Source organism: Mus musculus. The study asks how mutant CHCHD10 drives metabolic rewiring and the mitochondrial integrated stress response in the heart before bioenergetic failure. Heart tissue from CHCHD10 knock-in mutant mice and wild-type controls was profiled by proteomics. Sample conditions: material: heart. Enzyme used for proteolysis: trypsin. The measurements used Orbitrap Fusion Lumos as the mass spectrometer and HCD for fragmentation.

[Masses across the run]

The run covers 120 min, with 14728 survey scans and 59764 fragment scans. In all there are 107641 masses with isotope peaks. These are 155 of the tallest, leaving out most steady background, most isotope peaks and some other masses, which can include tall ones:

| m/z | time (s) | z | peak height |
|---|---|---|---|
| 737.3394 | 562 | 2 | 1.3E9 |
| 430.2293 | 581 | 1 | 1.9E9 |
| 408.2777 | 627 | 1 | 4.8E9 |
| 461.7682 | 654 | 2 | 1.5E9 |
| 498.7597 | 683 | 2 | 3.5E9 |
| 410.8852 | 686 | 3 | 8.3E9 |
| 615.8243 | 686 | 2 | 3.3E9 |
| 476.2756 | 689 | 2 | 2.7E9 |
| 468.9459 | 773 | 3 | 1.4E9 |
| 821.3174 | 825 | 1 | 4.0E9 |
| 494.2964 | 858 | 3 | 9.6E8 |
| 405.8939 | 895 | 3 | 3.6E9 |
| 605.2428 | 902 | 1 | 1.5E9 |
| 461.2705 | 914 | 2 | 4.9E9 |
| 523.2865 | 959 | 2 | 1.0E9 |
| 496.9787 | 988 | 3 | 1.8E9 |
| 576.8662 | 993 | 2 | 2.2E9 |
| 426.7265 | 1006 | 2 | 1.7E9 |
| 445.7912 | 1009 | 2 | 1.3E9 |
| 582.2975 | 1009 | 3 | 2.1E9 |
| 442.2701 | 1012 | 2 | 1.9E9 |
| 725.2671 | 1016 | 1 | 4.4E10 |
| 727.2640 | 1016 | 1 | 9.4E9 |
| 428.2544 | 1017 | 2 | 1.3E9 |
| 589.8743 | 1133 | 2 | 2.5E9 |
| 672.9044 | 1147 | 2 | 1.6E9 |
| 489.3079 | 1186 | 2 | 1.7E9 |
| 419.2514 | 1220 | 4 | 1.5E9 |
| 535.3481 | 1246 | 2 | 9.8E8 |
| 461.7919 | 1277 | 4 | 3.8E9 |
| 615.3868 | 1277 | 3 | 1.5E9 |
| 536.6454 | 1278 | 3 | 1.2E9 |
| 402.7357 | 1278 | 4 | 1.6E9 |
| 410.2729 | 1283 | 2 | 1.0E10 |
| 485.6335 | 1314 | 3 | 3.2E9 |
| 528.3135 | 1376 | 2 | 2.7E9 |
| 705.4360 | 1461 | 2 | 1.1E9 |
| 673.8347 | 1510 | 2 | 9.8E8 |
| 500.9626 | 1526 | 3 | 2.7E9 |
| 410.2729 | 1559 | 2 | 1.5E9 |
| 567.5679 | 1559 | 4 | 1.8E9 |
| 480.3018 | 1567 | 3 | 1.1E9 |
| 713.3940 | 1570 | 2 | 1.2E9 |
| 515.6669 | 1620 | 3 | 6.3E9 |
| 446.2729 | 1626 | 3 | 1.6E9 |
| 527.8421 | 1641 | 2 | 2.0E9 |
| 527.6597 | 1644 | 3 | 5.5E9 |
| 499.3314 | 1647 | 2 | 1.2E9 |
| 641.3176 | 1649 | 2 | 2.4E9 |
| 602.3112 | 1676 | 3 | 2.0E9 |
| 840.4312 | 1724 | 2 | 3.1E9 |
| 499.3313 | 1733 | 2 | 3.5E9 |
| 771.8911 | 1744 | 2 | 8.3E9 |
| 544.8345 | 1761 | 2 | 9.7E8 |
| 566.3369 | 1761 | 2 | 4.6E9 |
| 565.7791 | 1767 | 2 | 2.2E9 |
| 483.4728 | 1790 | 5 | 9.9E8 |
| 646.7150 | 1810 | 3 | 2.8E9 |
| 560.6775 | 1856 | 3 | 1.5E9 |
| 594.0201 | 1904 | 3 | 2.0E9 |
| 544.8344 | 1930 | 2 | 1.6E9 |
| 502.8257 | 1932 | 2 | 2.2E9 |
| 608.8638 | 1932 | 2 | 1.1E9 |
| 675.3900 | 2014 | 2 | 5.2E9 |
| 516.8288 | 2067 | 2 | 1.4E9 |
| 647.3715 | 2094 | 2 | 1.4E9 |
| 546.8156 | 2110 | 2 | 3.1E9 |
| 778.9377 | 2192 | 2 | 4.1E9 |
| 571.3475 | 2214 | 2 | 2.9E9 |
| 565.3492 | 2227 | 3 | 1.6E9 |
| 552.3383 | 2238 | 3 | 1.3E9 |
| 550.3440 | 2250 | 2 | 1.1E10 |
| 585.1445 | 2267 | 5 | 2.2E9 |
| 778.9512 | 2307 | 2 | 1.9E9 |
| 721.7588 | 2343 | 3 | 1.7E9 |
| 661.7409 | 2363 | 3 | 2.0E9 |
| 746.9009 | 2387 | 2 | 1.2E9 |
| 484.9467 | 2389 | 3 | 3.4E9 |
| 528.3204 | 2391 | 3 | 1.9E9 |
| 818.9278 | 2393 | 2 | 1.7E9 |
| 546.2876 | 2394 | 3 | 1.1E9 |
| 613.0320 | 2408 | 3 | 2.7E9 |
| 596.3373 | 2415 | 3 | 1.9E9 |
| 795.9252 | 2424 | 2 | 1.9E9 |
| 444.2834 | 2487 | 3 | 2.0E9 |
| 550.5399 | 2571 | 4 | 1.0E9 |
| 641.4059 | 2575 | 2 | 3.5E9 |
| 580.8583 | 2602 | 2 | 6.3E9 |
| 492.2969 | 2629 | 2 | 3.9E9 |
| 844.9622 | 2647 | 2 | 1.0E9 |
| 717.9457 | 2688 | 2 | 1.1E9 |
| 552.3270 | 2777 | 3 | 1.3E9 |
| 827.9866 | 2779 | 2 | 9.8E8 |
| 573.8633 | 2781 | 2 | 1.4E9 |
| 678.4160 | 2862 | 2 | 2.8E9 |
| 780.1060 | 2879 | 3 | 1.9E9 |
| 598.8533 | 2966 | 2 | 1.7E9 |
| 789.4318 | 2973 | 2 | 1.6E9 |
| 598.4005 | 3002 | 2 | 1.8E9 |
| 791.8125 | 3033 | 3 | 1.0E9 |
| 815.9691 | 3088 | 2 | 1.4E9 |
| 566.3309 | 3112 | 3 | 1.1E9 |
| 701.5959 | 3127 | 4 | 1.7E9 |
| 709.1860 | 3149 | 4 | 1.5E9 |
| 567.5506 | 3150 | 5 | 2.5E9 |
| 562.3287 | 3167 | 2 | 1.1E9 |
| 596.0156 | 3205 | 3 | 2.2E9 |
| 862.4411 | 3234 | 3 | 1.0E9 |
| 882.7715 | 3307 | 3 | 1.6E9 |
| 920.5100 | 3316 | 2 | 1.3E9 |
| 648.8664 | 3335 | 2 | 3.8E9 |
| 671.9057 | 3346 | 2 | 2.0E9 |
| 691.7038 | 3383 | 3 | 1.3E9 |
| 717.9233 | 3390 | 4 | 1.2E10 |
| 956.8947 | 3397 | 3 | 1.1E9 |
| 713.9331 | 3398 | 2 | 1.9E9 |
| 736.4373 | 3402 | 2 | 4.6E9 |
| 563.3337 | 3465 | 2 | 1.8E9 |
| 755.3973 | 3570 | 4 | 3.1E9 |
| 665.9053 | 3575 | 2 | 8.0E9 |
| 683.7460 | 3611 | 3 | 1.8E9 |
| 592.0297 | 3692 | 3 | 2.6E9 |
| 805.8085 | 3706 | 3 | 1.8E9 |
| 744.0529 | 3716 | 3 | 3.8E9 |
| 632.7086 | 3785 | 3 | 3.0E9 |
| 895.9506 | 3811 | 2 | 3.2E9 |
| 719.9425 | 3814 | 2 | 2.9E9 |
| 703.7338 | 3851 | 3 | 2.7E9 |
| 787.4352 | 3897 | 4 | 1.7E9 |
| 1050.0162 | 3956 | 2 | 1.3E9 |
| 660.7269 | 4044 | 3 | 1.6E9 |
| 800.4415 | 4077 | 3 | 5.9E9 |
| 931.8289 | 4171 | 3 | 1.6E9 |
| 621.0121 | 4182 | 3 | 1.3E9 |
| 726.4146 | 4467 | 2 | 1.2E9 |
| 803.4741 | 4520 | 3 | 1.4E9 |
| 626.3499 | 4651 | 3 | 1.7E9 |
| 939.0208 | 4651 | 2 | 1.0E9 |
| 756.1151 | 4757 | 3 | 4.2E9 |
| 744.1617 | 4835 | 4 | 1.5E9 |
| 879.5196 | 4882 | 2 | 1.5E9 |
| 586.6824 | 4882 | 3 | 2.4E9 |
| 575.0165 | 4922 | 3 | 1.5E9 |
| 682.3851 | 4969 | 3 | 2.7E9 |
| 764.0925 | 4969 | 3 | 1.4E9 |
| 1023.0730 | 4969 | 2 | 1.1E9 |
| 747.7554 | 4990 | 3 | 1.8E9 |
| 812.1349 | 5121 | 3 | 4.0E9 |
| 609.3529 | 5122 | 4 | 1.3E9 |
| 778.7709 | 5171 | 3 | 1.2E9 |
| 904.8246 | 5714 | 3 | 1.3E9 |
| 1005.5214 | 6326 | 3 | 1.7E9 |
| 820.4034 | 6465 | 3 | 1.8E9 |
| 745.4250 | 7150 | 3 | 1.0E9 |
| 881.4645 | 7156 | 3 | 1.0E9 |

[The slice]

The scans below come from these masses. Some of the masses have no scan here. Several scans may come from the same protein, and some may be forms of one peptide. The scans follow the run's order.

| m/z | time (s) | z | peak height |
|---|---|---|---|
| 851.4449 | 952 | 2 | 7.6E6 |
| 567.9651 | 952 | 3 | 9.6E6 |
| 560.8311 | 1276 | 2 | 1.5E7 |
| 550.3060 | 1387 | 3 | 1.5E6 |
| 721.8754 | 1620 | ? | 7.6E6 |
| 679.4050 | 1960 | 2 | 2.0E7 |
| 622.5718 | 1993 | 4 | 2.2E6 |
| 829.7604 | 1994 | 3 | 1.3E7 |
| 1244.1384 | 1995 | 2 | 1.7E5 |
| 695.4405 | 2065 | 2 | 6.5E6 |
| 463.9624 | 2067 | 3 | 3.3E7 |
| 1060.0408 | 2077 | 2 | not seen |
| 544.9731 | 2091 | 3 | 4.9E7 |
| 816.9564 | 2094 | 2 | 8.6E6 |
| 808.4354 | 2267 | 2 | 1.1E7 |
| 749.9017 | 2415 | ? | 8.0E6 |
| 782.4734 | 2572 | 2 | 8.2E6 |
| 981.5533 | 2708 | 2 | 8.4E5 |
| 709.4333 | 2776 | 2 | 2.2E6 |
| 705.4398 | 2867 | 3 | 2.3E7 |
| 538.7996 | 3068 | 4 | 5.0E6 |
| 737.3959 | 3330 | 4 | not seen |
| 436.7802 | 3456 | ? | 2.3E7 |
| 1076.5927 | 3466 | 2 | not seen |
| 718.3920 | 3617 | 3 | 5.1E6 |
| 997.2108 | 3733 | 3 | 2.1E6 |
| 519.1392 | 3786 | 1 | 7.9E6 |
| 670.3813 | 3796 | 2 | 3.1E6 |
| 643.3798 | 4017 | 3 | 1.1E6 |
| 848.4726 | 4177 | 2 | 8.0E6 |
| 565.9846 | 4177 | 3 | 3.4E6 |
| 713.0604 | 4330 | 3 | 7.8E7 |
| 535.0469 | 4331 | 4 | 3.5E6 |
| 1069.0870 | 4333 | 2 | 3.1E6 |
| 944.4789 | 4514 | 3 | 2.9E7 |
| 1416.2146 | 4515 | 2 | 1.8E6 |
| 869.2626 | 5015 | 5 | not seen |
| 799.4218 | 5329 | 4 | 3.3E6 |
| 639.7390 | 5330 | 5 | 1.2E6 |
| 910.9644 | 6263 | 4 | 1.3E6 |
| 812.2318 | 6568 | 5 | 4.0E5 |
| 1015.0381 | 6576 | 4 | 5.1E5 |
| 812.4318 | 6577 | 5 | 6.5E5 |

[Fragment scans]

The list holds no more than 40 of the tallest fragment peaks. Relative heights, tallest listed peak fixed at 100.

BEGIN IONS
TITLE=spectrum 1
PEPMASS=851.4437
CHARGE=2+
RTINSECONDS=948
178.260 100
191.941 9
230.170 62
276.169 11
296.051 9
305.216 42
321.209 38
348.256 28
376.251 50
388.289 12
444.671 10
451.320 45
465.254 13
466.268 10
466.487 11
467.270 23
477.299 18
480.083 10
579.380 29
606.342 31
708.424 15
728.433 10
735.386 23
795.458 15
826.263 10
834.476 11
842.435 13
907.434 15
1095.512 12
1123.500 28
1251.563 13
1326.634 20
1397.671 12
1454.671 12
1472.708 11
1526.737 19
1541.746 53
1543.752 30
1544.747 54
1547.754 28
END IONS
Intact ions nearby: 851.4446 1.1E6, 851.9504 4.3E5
Assignment: (+304.21)-ATEEDGSEQK(+304.21) - 99%
Annotation: 305.22 intact tag, 348.26 a1, 376.25 b1, 451.32 y1, 477.30 b2, 579.38 y2, 606.34 b3, 708.42 y3, 735.39 b4, 795.46 y4, 842.44 p-H2O^2+, 907.43 b6, 1095.51 a8, 1123.50 b8, 1251.56 b9, 1326.63 y9

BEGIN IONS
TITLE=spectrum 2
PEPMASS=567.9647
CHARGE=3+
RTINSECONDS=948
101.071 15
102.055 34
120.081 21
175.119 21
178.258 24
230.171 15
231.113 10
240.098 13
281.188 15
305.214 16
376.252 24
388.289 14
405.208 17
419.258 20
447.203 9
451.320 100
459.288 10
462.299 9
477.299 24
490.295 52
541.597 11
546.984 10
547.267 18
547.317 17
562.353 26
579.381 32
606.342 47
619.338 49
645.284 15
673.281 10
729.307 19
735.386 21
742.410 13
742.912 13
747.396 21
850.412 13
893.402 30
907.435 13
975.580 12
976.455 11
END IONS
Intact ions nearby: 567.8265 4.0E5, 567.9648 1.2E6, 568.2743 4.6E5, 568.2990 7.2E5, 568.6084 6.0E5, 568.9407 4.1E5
Same neutral mass as scan 1, at another charge and at about the same time. The peaks in common include that scan's b1, b2, b3, b4, b6, y1 and y2.
Assignment: (+304.21)-ATEEDGSEQK(+304.21) - 99%
Annotation: 101.07 immonium Q, 102.06 immonium E, 305.21 intact tag, 376.25 b1, 451.32 y1, 459.29 b2-H2O, 477.30 b2, 562.35 y2-NH3, 579.38 y2, 606.34 b3, 735.39 b4, 850.41 b5, 907.44 b6, 976.46 b7-H2O

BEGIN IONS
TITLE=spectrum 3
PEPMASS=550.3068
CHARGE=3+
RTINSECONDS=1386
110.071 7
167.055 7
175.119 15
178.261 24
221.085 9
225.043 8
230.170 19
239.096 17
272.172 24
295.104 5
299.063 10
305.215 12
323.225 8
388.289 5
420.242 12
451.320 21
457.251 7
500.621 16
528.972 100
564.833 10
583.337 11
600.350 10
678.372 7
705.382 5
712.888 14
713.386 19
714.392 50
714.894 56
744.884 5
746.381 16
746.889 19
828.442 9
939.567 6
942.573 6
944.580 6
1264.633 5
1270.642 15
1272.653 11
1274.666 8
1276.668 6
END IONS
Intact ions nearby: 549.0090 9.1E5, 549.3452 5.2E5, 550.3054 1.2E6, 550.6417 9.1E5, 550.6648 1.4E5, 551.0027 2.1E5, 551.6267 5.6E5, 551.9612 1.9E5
Assignment: (+304.21)-DK(+304.21)FEAM(+15.99)QR - 90%
Annotation: 175.12 y1, 305.22 intact tag, 420.24 b1, 457.25 y4-CH4SO, 528.97 p-CH4SO^3+, 564.83 b4^2+, 600.35 b5^2+

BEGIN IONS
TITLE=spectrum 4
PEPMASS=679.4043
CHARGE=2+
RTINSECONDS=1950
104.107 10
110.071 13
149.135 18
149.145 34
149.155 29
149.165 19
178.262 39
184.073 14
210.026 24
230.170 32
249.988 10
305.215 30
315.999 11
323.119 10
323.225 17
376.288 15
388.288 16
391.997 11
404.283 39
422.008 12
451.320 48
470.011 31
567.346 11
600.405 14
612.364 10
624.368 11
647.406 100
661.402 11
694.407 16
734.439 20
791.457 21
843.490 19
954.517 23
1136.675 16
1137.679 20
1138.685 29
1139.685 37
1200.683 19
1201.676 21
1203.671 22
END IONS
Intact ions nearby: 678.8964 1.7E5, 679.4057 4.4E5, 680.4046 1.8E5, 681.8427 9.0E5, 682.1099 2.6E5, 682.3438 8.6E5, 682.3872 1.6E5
Assignment: (+304.21)-VYGPGEK(+304.21) - 95%
Annotation: 305.22 intact tag, 376.29 a1, 404.28 b1, 451.32 y1, 567.35 b2, 624.37 b3, 734.44 y4, 791.46 y5, 954.52 y6

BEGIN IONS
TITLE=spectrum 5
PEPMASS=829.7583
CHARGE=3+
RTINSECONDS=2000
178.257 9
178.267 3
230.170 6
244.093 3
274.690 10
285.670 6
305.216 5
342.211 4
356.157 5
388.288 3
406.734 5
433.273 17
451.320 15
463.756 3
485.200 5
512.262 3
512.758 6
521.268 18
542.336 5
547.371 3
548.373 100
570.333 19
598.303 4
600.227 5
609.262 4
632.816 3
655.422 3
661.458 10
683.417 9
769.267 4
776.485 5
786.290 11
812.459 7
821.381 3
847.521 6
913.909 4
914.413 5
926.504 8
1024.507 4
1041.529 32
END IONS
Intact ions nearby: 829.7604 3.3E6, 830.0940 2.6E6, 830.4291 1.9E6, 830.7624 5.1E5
Assignment: (+304.21)-QHLENDPGSNEDADIPK(+304.21) - 99%
Annotation: 244.09 EN internal, 274.69 y2^2+, 285.67 b2^2+, 305.22 intact tag, 342.21 b3^2+, 356.16 PGSN internal, 406.73 b4^2+, 433.27 b1, 451.32 y1, 463.76 b5^2+, 485.20 PGSNE internal, 512.26 b6-H2O^2+, 512.76 b6-NH3^2+, 521.27 b6^2+, 542.34 a2, 548.37 y2, 570.33 b2, 598.30 b8^2+, 600.23 PGSNED internal, 632.82 b9-H2O^2+, 655.42 a3, 661.46 y3, 683.42 b3, 776.49 y4, 812.46 b4, 847.52 y5, 913.91 b14^2+, 914.41 b14^2+ M+1, 926.50 b5, 1024.51 b6-NH3, 1041.53 b6

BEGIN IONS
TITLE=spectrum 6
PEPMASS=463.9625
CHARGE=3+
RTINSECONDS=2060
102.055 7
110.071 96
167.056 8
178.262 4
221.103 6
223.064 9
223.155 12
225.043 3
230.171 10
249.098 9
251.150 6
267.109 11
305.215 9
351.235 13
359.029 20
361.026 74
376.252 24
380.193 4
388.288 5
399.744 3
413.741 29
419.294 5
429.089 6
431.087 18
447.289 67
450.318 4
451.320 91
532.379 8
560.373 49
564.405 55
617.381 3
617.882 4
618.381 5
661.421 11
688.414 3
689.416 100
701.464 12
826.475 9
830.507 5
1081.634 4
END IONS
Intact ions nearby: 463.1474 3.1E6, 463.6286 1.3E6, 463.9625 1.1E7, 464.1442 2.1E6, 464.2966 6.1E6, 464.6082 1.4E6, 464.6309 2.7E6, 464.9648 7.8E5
Assignment: (+304.21)-AAIEHIK(+304.21) - 99%
Annotation: 102.06 immonium E, 110.07 immonium H, 223.16 HI-CO internal, 249.10 EH-H2O internal, 251.15 HI internal, 267.11 EH internal, 305.22 intact tag, 351.24 y3^2+, 376.25 b1, 380.19 IEH internal, 413.74 b5^2+, 419.29 a2, 447.29 b2, 451.32 y1, 532.38 a3, 560.37 b3, 564.41 y2, 661.42 a4, 689.42 b4, 701.46 y3, 826.48 b5, 830.51 y4

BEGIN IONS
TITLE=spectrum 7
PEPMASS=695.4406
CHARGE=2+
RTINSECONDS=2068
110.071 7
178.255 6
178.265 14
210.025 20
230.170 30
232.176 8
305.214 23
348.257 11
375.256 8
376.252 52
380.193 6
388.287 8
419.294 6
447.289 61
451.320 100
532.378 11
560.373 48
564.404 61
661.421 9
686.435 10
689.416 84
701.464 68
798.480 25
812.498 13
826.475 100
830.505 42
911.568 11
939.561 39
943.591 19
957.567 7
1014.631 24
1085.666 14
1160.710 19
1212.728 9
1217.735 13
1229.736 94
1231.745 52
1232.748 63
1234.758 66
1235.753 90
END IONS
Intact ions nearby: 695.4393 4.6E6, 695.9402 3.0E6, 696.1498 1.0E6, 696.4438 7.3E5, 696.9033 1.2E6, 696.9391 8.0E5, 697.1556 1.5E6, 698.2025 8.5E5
Same neutral mass as scan 6, at another charge and at about the same time. Recurring here: scan 6's b2, b3, b4, b5, y1, y2, y3 and y4.
Assignment: (+304.21)-AAIEHIK(+304.21) - 99%
Annotation: 110.07 immonium H, 305.21 intact tag, 348.26 a1, 376.25 b1, 380.19 IEH internal, 419.29 a2, 447.29 b2, 451.32 y1, 532.38 a3, 560.37 b3, 564.40 y2, 661.42 a4, 686.44 p-H2O^2+, 689.42 b4, 701.46 y3, 798.48 a5, 812.50 y4-H2O, 826.48 b5, 830.51 y4, 911.57 a6, 939.56 b6, 943.59 y5, 1014.63 y6

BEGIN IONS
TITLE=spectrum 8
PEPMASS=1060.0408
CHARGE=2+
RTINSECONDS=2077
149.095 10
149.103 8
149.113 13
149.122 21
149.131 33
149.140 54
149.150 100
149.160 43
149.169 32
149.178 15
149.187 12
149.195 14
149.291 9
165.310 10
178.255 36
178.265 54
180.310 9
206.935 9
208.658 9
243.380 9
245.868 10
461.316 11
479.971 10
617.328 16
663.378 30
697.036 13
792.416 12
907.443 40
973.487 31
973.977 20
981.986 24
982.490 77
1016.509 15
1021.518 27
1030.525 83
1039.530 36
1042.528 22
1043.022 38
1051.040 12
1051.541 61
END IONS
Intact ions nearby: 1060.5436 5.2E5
Assignment: (+304.21)-RSDEDYLYREELAR - 90%
Annotation: 461.32 b1, 617.33 y5, 663.38 b3, 792.42 b4, 907.44 b5, 1051.04 p-H2O^2+, 1051.54 p-NH3^2+

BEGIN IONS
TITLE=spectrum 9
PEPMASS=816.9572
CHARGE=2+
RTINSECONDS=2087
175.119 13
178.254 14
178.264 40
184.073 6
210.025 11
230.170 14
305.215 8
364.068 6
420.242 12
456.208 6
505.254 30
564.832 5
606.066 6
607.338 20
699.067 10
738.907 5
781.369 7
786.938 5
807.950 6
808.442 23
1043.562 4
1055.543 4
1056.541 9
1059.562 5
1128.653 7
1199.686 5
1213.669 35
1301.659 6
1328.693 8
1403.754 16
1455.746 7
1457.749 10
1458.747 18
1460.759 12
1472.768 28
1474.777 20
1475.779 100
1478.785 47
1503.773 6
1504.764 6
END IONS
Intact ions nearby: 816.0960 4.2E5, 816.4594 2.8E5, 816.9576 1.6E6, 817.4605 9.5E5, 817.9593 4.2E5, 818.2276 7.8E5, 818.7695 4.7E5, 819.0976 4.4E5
Relative to scan 3, this peptide measures about 16.00 Da lighter. The peaks in common include that scan's b1, b4^2+ and y1.
Assignment: (+304.21)-DK(+304.21)FEAMQR - 98%
Annotation: 175.12 y1, 305.22 intact tag, 420.24 b1, 505.25 y4, 564.83 b4^2+, 607.34 y7^2+, 781.37 y6, 807.95 p-H2O^2+, 808.44 p-NH3^2+, 1128.65 b4, 1199.69 b5, 1213.67 y7

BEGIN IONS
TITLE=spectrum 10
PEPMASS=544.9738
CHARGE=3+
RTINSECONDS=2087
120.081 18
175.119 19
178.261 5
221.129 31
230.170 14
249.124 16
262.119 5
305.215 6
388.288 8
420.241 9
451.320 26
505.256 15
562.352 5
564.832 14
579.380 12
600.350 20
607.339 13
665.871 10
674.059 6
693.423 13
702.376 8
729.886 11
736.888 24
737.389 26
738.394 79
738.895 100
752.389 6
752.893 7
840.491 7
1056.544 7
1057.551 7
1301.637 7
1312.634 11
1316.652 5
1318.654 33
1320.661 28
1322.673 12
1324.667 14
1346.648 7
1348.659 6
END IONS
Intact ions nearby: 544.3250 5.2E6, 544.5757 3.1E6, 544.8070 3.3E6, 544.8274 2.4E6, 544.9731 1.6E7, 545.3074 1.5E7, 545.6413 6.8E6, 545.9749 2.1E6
The same neutral mass as scan 9, in a different charge state and at about the same time. Recurring here: scan 9's b1, b4^2+, y1, y4 and y7^2+.
Assignment: (+304.21)-DK(+304.21)FEAMQR - 99%
Annotation: 120.08 immonium F, 175.12 y1, 305.22 intact tag, 420.24 b1, 505.26 y4, 564.83 b4^2+, 600.35 b5^2+, 607.34 y7^2+, 665.87 b6^2+

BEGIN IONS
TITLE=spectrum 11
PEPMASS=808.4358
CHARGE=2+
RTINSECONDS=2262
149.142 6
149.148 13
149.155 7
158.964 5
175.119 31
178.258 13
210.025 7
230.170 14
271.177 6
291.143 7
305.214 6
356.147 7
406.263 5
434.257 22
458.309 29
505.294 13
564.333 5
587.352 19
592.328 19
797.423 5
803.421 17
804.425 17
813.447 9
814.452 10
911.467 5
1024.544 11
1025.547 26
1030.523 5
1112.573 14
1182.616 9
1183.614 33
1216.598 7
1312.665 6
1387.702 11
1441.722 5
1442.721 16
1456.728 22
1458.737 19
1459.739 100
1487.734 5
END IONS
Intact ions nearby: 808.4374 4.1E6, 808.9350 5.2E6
Assignment: (+304.21)-EASPNPEEGIIR - 99%
Annotation: 175.12 y1, 271.18 y2-NH3, 305.21 intact tag, 356.15 PEE internal, 406.26 a1, 434.26 b1, 458.31 y4, 505.29 b2, 564.33 a3, 587.35 y5, 592.33 b3, 803.42 b5, 804.43 b5 M+1, 813.45 y7, 1024.54 y9, 1182.62 y11

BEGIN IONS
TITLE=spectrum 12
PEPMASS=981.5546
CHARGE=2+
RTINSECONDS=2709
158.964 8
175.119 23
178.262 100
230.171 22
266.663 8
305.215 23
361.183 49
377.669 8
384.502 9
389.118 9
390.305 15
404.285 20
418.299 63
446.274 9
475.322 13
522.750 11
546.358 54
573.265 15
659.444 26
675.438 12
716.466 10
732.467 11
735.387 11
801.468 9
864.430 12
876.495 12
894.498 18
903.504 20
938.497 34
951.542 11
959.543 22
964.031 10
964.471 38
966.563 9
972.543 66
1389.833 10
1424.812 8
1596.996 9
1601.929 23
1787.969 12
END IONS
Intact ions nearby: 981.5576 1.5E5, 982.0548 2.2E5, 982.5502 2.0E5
Assignment: (+304.21)-VATVGLVTSTRPDGER - 90%
Annotation: 175.12 y1, 305.22 intact tag, 361.18 y3, 404.29 b1, 475.32 b2, 573.27 y5, 675.44 b4, 732.47 b5, 735.39 y14-H2O^2+, 801.47 b13^2+, 894.50 b15^2+, 972.54 p-H2O^2+, 1389.83 b11, 1601.93 b13, 1787.97 b15

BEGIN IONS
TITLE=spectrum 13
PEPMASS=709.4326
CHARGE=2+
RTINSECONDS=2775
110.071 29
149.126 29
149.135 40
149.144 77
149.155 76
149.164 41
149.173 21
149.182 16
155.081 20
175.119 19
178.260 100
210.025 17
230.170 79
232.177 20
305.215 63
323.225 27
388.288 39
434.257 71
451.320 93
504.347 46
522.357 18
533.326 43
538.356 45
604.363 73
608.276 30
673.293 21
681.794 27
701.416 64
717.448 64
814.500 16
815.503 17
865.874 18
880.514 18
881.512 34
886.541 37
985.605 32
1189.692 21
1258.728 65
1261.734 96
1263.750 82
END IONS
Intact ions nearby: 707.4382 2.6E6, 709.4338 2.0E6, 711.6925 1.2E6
Assignment: (+304.21)-EVAIYSK(+304.21) - 99%
Annotation: 305.22 intact tag, 434.26 b1, 451.32 y1, 533.33 b2, 538.36 y2, 604.36 b3, 701.42 y3, 717.45 b4, 814.50 y4, 815.50 y4 M+1, 880.51 b5

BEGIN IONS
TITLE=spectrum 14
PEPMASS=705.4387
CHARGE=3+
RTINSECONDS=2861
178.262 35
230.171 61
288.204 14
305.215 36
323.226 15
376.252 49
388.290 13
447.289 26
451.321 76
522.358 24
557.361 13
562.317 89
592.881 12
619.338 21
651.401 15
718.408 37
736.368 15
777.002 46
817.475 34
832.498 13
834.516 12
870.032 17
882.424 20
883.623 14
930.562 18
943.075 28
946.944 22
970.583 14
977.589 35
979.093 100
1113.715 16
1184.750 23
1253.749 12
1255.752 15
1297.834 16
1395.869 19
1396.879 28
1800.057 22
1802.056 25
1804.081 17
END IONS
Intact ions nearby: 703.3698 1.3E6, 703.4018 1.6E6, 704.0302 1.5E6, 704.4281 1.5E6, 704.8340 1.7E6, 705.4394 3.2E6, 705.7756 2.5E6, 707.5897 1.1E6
Assignment: (+304.21)-LNADVLK(+304.21)TAEK(+304.21) - 98%
Annotation: 305.22 intact tag, 451.32 y1, 592.88 y5^2+, 651.40 y3, 718.41 b4, 817.48 b5, 832.50 b10^2+, 930.56 b6, 1184.75 y5, 1297.83 y6

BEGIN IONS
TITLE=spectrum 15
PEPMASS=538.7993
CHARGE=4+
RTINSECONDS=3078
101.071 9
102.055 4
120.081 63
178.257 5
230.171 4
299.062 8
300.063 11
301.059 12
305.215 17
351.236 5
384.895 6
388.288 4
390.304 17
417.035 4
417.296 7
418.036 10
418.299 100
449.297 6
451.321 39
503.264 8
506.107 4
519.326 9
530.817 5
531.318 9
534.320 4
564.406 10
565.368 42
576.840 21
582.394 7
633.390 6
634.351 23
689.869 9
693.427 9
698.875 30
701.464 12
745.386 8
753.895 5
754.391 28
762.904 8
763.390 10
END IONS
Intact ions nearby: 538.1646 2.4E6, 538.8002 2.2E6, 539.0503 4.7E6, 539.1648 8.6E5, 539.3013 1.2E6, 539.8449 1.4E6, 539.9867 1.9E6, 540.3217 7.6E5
Assignment: (+304.21)-LFQEDNGM(+15.99)PVHLK(+304.21) - 99%
Annotation: 101.07 immonium Q, 102.06 immonium E, 120.08 immonium F, 305.22 intact tag, 351.24 y3^2+, 390.30 a1, 418.30 b1, 449.30 y5^2+, 451.32 y1, 564.41 y2, 565.37 b2, 693.43 b3, 701.46 y3

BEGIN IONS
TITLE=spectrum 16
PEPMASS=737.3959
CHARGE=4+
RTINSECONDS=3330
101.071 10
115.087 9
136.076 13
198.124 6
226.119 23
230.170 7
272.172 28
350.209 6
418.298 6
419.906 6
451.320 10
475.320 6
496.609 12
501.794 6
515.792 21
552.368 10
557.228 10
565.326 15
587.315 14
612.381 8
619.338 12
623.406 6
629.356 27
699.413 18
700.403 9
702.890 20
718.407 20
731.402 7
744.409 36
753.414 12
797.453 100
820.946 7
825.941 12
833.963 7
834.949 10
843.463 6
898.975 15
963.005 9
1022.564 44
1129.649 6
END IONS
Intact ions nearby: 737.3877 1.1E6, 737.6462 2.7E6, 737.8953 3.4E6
Assignment: (+304.21)-LGHSPPHVQFTYQQPQPLSVEPR - 99%
Annotation: 101.07 immonium Q, 136.08 immonium Y, 198.12 QP-CO internal, 226.12 QP internal, 272.17 y2, 350.21 b4^2+, 418.30 b1, 419.91 b9^3+, 475.32 b2, 515.79 b7^2+, 565.33 b8^2+, 587.32 y5, 612.38 b3, 629.36 b9^2+, 699.41 b4, 700.40 y6, 702.89 b10^2+, 744.41 b11-H2O^2+, 753.41 b11^2+, 797.45 y7, 825.94 b12-H2O^2+, 834.95 b12^2+, 898.98 b13^2+, 963.01 b14^2+, 1022.56 y9, 1129.65 b8

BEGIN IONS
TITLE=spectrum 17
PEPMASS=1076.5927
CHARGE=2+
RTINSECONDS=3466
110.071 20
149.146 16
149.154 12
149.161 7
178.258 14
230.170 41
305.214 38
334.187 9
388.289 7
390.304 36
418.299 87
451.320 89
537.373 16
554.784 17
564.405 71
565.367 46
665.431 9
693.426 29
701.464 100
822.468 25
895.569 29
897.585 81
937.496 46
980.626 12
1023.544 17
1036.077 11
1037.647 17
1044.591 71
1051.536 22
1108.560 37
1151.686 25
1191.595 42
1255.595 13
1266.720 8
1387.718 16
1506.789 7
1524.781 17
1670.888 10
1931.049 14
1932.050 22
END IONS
Same neutral mass as scan 15, at another charge, but 6 min later. The peaks in common include scan 15's b1, b2, b3, y1, y2 and y3.
Assignment: (+304.21)-LFQEDNGM(+15.99)PVHLK(+304.21) - 99%
Annotation: 110.07 immonium H, 305.21 intact tag, 334.19 PVH internal, 390.30 a1, 418.30 b1, 451.32 y1, 537.37 a2, 564.41 y2, 565.37 b2, 665.43 a3, 693.43 b3, 701.46 y3, 822.47 b4, 897.59 y5, 937.50 b5, 980.63 y6-CH4SO, 1023.54 a6, 1037.65 y7-CH4SO, 1044.59 p-CH4SO^2+, 1051.54 b6, 1108.56 b7, 1151.69 y8-CH4SO, 1191.60 b8-CH4SO, 1255.60 b8, 1266.72 y9-CH4SO, 1387.72 b10-CH4SO, 1524.78 b11-CH4SO, 1670.89 y12-CH4SO

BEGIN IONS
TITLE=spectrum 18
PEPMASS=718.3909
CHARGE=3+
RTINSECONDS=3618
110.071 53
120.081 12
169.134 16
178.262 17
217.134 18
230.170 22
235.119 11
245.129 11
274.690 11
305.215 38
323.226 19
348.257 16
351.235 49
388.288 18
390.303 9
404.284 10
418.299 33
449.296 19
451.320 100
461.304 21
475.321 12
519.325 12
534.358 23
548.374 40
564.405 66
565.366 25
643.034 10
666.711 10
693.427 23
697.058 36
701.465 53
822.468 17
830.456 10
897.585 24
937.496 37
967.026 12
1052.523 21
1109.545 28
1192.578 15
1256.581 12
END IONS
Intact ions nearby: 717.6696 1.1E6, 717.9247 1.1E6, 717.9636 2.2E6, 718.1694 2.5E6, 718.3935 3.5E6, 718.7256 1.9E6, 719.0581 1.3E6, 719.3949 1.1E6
Against scan 17, this peptide measures about 0.98 Da heavier. Shared peaks include scan 17's b2, b3, b4, b5, y1, y2, y3 and y5. Shifted by that mass: scan 17's b6 to 1052.52, b7 to 1109.55, b8 to 1256.58.
Assignment: (+304.21)-LFQEDN(+0.98)GM(+15.99)PVHLK(+304.21) - 99%
Annotation: 110.07 immonium H, 120.08 immonium F, 305.22 intact tag, 351.24 y3^2+, 390.30 a1, 418.30 b1, 449.30 y5^2+, 451.32 y1, 564.41 y2, 565.37 b2, 693.43 b3, 697.06 p-CH4SO^3+, 701.47 y3, 822.47 b4, 897.59 y5, 937.50 b5, 1052.52 b6, 1109.55 b7, 1192.58 b8-CH4SO, 1256.58 b8

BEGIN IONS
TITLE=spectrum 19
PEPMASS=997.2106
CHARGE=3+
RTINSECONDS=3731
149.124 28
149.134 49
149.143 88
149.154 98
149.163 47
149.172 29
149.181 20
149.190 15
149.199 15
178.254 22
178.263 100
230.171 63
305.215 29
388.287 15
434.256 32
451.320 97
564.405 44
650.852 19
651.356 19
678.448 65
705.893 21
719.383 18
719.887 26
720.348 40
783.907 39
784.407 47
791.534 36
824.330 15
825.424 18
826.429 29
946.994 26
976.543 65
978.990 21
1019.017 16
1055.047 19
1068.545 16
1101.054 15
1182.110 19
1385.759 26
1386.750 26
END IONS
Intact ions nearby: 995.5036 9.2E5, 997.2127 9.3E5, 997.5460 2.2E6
Assignment: no peptide assigned

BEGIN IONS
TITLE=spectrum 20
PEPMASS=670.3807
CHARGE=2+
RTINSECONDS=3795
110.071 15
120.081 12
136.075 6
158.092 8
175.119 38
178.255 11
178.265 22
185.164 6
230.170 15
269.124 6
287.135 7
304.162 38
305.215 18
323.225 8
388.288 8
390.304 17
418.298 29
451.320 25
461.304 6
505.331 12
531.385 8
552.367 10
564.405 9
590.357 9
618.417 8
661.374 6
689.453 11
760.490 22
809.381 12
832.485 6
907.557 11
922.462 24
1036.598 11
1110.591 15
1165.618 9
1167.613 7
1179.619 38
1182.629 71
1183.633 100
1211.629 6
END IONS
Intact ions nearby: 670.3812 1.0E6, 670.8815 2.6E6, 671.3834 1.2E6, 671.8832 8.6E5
Assignment: (+304.21)-IISAAFEER - 99%
Annotation: 120.08 immonium F, 158.09 y1-NH3, 175.12 y1, 287.14 y2-NH3, 304.16 y2, 305.22 intact tag, 390.30 a1, 418.30 b1, 531.39 b2, 618.42 b3, 661.37 p-H2O^2+, 689.45 b4, 760.49 b5, 809.38 y7, 907.56 b6, 922.46 y8, 1036.60 b7

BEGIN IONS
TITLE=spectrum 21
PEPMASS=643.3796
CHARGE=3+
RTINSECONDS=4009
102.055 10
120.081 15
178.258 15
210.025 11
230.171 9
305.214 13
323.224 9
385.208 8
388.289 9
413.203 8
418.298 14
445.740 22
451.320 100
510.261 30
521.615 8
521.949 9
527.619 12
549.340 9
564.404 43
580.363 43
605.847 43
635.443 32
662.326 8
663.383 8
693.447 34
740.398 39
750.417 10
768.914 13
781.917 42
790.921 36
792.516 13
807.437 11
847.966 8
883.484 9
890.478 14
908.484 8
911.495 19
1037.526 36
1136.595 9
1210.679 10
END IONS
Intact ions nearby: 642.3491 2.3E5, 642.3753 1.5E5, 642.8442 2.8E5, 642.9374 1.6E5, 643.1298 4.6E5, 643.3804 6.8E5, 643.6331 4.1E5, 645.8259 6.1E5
Assignment: (+304.21)-IMGGSGTEVVLEK(+304.21) - 90%
Annotation: 102.06 immonium E, 305.21 intact tag, 418.30 b1, 451.32 y1, 549.34 b2, 580.36 y2, 663.38 b4, 693.45 y3, 750.42 b5, 792.52 y4, 807.44 b6, 890.48 b7-H2O, 908.48 b7, 1037.53 b8, 1136.60 b9

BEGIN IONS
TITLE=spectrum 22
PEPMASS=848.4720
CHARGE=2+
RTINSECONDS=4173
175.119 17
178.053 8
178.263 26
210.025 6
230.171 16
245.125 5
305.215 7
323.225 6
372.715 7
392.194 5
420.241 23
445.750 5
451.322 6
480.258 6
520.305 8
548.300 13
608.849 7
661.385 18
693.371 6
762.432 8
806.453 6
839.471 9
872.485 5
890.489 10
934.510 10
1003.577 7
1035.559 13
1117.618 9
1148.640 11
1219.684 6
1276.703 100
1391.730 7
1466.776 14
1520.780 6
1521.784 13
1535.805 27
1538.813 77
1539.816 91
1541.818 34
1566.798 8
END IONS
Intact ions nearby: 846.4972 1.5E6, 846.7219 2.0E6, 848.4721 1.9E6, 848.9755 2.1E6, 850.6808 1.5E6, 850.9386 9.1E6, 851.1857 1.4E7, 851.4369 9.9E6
Assignment: (+304.21)-DGALTQLNVAFSR - 99%
Annotation: 175.12 y1, 245.13 y2-NH3, 305.22 intact tag, 392.19 y3-NH3, 420.24 b1, 480.26 y4, 520.31 a3, 548.30 b3, 661.39 b4, 693.37 y6, 762.43 b5, 806.45 y7, 839.47 p-H2O^2+, 872.49 b6-H2O, 890.49 b6, 934.51 y8, 1003.58 b7, 1035.56 y9, 1117.62 b8, 1148.64 y10, 1219.68 y11, 1276.70 y12

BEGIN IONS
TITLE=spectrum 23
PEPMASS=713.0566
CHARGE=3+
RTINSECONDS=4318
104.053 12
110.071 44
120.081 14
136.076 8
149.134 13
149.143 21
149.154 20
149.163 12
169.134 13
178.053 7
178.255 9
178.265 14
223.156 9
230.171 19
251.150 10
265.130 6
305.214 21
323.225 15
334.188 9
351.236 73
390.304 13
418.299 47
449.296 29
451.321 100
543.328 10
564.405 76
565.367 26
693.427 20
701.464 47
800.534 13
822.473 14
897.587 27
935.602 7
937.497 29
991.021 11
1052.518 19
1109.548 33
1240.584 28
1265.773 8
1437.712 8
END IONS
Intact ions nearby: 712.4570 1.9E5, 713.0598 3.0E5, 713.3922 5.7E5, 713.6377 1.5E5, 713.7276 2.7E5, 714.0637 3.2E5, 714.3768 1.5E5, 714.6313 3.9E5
Against scan 18, this peptide measures about 16.00 Da lighter. The peaks in common include scan 18's b6, b7, y1, y2, y3, y3^2+, y5 and y5^2+. Shifted by that mass: scan 18's b8 to 1240.58.
Assignment: (+304.21)-LFQEDN(+0.98)GMPVHLK(+304.21) - 99%
Annotation: 104.05 immonium M, 110.07 immonium H, 120.08 immonium F, 223.16 HL-CO internal, 251.15 HL internal, 305.21 intact tag, 334.19 PVH internal, 351.24 y3^2+, 390.30 a1, 418.30 b1, 449.30 y5^2+, 451.32 y1, 543.33 y7^2+, 564.41 y2, 565.37 b2, 693.43 b3, 701.46 y3, 800.53 y4, 822.47 b4, 897.59 y5, 937.50 b5, 1052.52 b6, 1109.55 b7, 1240.58 b8

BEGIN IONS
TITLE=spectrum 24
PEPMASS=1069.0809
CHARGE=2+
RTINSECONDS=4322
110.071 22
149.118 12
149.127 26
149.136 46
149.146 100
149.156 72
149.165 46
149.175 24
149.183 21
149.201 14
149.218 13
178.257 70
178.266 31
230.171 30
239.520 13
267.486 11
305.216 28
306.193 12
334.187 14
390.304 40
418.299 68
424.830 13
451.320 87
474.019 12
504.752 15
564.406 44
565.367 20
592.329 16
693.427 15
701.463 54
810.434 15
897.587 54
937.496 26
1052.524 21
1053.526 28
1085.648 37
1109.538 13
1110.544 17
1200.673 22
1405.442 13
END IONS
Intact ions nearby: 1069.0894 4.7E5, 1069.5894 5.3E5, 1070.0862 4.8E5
The same neutral mass as scan 23, at another charge and at about the same time. The peaks in common include scan 23's b3, b5, b6, b7, y1, y2, y3 and y5.
Assignment: (+304.21)-LFQEDN(+0.98)GMPVHLK(+304.21) - 99%
Annotation: 110.07 immonium H, 305.22 intact tag, 334.19 PVH internal, 390.30 a1, 418.30 b1, 451.32 y1, 564.41 y2, 565.37 b2, 592.33 y8-NH3^2+, 693.43 b3, 701.46 y3, 897.59 y5, 937.50 b5, 1052.52 b6, 1053.53 b6 M+1, 1085.65 y7, 1109.54 b7, 1110.54 b7 M+1, 1200.67 y8

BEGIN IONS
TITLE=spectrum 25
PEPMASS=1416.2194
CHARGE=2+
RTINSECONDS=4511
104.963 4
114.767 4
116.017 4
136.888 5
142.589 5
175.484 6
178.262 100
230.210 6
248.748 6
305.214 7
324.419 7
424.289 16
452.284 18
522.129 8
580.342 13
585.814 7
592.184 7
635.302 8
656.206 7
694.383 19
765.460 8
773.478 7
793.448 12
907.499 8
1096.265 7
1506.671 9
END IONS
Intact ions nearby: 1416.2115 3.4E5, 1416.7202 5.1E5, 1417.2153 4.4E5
Assignment: (+304.21)-FQNVNSVTLFVQSNQGEEETTR - 90%
Annotation: 305.21 intact tag, 424.29 a1, 452.28 b1, 580.34 b2, 635.30 y5, 694.38 b3, 765.46 a4, 793.45 b4, 907.50 b5, 1506.67 y13-H2O

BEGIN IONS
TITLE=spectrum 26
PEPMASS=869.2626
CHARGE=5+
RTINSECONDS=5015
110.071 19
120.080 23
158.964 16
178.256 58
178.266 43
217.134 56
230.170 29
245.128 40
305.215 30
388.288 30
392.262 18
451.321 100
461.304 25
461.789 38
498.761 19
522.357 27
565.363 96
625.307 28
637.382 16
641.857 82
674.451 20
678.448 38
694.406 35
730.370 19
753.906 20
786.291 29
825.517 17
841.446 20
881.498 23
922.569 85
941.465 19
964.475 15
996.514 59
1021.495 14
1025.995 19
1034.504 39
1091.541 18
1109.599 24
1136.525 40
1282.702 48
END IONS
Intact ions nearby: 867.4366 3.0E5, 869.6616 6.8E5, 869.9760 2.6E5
Assignment: IK(+304.21)QHLENDPGSNEDADIPK(+304.21)GYMDLMPFINK(+304.21) - 90%
Annotation: 110.07 immonium H, 120.08 immonium F, 217.13 PF-CO internal, 245.13 PF internal, 305.22 intact tag, 451.32 y1, 461.79 y5^2+, 565.36 y2, 641.86 b8^2+, 674.45 b3, 678.45 y3, 825.52 y4, 922.57 y5, 941.47 b14^2+, 996.51 PK(+304.21)GYMD internal, 1026.00 b16-NH3^2+, 1034.50 b16^2+, 1282.70 b8

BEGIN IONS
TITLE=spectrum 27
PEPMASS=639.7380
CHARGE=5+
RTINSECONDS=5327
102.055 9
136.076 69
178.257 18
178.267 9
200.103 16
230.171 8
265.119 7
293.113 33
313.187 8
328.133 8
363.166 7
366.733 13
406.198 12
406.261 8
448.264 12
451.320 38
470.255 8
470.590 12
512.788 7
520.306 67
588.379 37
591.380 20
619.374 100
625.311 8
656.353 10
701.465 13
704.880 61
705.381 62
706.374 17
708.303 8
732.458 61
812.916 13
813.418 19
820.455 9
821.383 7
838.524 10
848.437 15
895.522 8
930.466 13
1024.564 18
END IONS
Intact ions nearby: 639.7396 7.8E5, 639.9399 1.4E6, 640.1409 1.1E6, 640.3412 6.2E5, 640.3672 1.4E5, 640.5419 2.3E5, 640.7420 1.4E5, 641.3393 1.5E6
Assignment: (+304.21)-TNVLYELAQYASEPSEQEHLHK(+304.21) - 99%
Annotation: 102.06 immonium E, 136.08 immonium Y, 200.10 AQ internal, 265.12 YE-CO internal, 293.11 YE internal, 313.19 LAQ internal, 363.17 AQY internal, 406.20 LYE internal, 406.26 b1, 451.32 y1, 470.26 y9^3+, 470.59 y9^3+ M+1, 520.31 b2, 588.38 y2, 591.38 a3, 619.37 b3, 656.35 y8^2+, 701.47 y3, 704.88 y9^2+, 705.38 y9^2+ M+1, 732.46 b4, 812.92 y11^2+, 813.42 y11^2+ M+1, 838.52 y4, 848.44 y12^2+, 895.52 b5, 930.47 y21^3+, 1024.56 b6

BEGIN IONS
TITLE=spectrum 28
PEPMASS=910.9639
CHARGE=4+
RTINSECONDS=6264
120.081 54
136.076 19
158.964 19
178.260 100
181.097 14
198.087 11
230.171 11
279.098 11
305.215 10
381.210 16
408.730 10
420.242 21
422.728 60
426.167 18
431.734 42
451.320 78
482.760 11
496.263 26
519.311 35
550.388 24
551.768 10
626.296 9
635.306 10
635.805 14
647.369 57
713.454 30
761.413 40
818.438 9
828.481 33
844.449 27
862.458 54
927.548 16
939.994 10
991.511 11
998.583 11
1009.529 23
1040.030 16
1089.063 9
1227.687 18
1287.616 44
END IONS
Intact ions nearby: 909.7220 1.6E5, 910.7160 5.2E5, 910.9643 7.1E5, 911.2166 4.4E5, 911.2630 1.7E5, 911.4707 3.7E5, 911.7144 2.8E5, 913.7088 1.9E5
Assignment: (+304.21)-DVQNTFYDIVAEFGPM(+15.99)EHTQAVDYVK(+304.21) - 99%
Annotation: 120.08 immonium F, 136.08 immonium Y, 279.10 YD internal, 305.22 intact tag, 420.24 b1, 426.17 FYD internal, 451.32 y1, 519.31 b2, 550.39 y2, 647.37 b3, 713.45 y3, 761.41 b4, 828.48 y4, 844.45 b5-H2O, 862.46 b5, 927.55 y5, 991.51 b6-H2O, 998.58 y6, 1009.53 b6, 1227.69 y8, 1287.62 b8

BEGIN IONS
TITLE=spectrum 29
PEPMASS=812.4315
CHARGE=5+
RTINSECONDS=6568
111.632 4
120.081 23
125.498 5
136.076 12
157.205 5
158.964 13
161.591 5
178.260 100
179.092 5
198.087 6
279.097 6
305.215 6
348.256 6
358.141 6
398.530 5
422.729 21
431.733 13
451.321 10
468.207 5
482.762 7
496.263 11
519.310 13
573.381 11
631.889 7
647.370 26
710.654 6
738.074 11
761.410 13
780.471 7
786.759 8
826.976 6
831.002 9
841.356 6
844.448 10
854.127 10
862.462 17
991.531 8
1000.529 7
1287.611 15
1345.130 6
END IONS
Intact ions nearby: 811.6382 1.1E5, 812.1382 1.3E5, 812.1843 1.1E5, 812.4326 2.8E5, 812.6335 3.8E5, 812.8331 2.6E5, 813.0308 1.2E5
Assignment: (+304.21)-DVQNTFYDIVAEFGPMEHTQAVDYVK(+304.21)K(+304.21) isolated at M+1 - 85% or (+304.21)-DVQNTFYDIVAEFGPMEHTQ(+0.98)AVDYVK(+304.21)K(+304.21) - 5%
Annotation (first sequence): 120.08 immonium F, 136.08 immonium Y, 305.22 intact tag, 358.14 PME internal, 451.32 y1, 519.31 b2, 573.38 y4^2+, 647.37 b3, 761.41 b4, 786.76 y15^3+, 844.45 b5-H2O, 862.46 b5, 991.53 b6-H2O, 1287.61 b8

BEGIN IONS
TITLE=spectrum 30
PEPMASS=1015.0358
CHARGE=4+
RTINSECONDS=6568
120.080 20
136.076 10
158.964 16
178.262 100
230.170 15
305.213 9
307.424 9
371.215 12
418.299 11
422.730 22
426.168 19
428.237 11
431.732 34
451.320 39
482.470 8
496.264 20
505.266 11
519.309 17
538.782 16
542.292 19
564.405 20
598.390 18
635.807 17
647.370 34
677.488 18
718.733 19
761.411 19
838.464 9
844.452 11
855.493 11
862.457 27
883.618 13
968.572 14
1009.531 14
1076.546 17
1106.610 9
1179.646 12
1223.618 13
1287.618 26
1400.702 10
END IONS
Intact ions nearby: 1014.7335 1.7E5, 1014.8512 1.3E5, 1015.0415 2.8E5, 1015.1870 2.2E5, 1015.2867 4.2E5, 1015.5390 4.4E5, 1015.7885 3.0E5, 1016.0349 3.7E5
Relative to scan 28, this peptide measures about 416.29 Da heavier. The peaks in common include that scan's b2, b3, b4, b5, b6, b8 and y1.
Assignment: (+304.21)-DVQNTFYDIVAEFGPMEHTQAVDYVK(+304.21)K(+304.21) - 90%
Annotation: 120.08 immonium F, 136.08 immonium Y, 305.21 intact tag, 426.17 FYD internal, 451.32 y1, 519.31 b2, 647.37 b3, 718.73 y13^3+, 761.41 b4, 844.45 b5-H2O, 862.46 b5, 883.62 y2, 1009.53 b6, 1179.65 y15^2+, 1287.62 b8, 1400.70 b9

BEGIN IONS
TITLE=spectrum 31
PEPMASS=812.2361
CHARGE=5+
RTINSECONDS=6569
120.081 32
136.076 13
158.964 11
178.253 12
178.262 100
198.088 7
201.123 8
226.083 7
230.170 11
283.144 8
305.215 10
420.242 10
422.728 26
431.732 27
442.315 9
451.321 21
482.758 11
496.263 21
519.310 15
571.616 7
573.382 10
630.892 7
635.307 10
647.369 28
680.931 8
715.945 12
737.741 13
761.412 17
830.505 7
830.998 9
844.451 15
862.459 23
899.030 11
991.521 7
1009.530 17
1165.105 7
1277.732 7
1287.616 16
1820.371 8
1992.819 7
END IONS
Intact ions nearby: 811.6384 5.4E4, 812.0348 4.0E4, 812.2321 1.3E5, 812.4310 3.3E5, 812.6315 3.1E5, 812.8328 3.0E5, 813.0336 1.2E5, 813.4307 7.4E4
The same neutral mass as scan 30, in a different charge state and at about the same time. Recurring here: that scan's b2, b3, b4, b5, b6, b8 and y1.
Assignment: (+304.21)-DVQNTFYDIVAEFGPMEHTQAVDYVK(+304.21)K(+304.21) - 90%
Annotation: 120.08 immonium F, 136.08 immonium Y, 305.22 intact tag, 420.24 b1, 442.32 y2^2+, 451.32 y1, 519.31 b2, 573.38 y4^2+, 630.89 y5^2+, 647.37 b3, 715.95 y7^2+, 737.74 y14^3+, 761.41 b4, 830.51 y9^2+, 844.45 b5-H2O, 862.46 b5, 899.03 y10^2+, 991.52 b6-H2O, 1009.53 b6, 1287.62 b8

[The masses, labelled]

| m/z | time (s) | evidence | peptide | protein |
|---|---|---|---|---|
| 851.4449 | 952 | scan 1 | (+304.21)-ATEEDGSEQK(+304.21) | Serpinc1 |
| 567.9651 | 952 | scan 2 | (+304.21)-ATEEDGSEQK(+304.21) | Serpinc1 |
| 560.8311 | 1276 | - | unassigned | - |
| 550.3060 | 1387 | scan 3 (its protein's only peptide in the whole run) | (+304.21)-DK(+304.21)FEAM(+15.99)QR | Nexn (rests on one peptide) |
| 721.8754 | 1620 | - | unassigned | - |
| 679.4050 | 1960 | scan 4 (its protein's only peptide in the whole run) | (+304.21)-VYGPGEK(+304.21) | Plxdc1 (rests on one peptide) |
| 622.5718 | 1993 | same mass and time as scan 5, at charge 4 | (+304.21)-QHLENDPGSNEDADIPK(+304.21) | Txnl1 |
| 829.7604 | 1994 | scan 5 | (+304.21)-QHLENDPGSNEDADIPK(+304.21) | Txnl1 |
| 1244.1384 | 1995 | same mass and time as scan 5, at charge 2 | (+304.21)-QHLENDPGSNEDADIPK(+304.21) | Txnl1 |
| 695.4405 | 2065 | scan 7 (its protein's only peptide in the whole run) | (+304.21)-AAIEHIK(+304.21) | Apoc1 (rests on one peptide) |
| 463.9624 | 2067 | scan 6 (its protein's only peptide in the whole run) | (+304.21)-AAIEHIK(+304.21) | Apoc1 (rests on one peptide) |
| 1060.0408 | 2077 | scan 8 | (+304.21)-RSDEDYLYREELAR | Por |
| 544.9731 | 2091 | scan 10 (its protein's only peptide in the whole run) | (+304.21)-DK(+304.21)FEAMQR | Nexn (rests on one peptide) |
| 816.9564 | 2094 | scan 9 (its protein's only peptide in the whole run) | (+304.21)-DK(+304.21)FEAMQR | Nexn (rests on one peptide) |
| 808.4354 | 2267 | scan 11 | (+304.21)-EASPNPEEGIIR | Plxnb2 |
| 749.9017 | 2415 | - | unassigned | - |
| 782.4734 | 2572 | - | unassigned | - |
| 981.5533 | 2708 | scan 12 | (+304.21)-VATVGLVTSTRPDGER | Plxnb2 |
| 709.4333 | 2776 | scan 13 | (+304.21)-EVAIYSK(+304.21) | Gnb5 |
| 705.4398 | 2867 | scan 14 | (+304.21)-LNADVLK(+304.21)TAEK(+304.21) | Gapvd1 |
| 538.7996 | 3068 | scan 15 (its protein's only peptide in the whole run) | (+304.21)-LFQEDNGM(+15.99)PVHLK(+304.21) | Cox7a2 (rests on one peptide) |
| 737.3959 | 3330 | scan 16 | (+304.21)-LGHSPPHVQFTYQQPQPLSVEPR | Plxnb2 |
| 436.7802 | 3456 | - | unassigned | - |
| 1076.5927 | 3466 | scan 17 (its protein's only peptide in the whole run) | (+304.21)-LFQEDNGM(+15.99)PVHLK(+304.21) | Cox7a2 (rests on one peptide) |
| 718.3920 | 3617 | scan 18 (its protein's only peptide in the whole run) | (+304.21)-LFQEDN(+0.98)GM(+15.99)PVHLK(+304.21) | Cox7a2 (rests on one peptide) |
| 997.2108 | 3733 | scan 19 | unassigned | - |
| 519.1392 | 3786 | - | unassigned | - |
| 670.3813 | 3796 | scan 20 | (+304.21)-IISAAFEER | Vps33a |
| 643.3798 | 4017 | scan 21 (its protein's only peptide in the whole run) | (+304.21)-IMGGSGTEVVLEK(+304.21) | Luzp1 (rests on one peptide) |
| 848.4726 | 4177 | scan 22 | (+304.21)-DGALTQLNVAFSR | Por |
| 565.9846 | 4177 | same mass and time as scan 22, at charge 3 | (+304.21)-DGALTQLNVAFSR | Por |
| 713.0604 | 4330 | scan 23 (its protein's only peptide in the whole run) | (+304.21)-LFQEDN(+0.98)GMPVHLK(+304.21) | Cox7a2 (rests on one peptide) |
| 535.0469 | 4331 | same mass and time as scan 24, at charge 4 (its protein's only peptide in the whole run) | (+304.21)-LFQEDN(+0.98)GMPVHLK(+304.21) | Cox7a2 (rests on one peptide) |
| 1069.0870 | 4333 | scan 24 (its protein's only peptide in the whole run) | (+304.21)-LFQEDN(+0.98)GMPVHLK(+304.21) | Cox7a2 (rests on one peptide) |
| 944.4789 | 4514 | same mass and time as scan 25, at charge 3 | (+304.21)-FQNVNSVTLFVQSNQGEEETTR | Txnl1 |
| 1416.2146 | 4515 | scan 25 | (+304.21)-FQNVNSVTLFVQSNQGEEETTR | Txnl1 |
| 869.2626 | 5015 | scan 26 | IK(+304.21)QHLENDPGSNEDADIPK(+304.21)GYMDLMPFINK(+304.21) | Txnl1 |
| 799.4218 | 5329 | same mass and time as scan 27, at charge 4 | (+304.21)-TNVLYELAQYASEPSEQEHLHK(+304.21) | Por |
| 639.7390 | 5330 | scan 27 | (+304.21)-TNVLYELAQYASEPSEQEHLHK(+304.21) | Por |
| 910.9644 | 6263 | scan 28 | (+304.21)-DVQNTFYDIVAEFGPM(+15.99)EHTQAVDYVK(+304.21) | Por |
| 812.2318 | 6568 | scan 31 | (+304.21)-DVQNTFYDIVAEFGPMEHTQAVDYVK(+304.21)K(+304.21) | Por |
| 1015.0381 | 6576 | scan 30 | (+304.21)-DVQNTFYDIVAEFGPMEHTQAVDYVK(+304.21)K(+304.21) | Por |
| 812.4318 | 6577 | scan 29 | (+304.21)-DVQNTFYDIVAEFGPMEHTQAVDYVK(+304.21)K(+304.21) isolated at M+1 | Por |

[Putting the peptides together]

- Scans 5, 25 and 26: 3 peptides of Thioredoxin-like protein 1 (Txnl1, Q8CDN6). These scans cover residues 103-132 and 238-259 of its 289 residues.
- Scans 8, 22, 27, 28, 29, 30 and 31: 5 peptides of NADPH--cytochrome P450 reductase (Por, P37040). These scans cover residues 383-404, 568-581, 585-597 and 639-665 of its 678 residues.
- Scans 11, 12 and 16: 3 peptides of Plexin-B2 (Plxnb2, B2RXS4). These scans cover residues 151-166, 650-661 and 884-906 of its 1842 residues.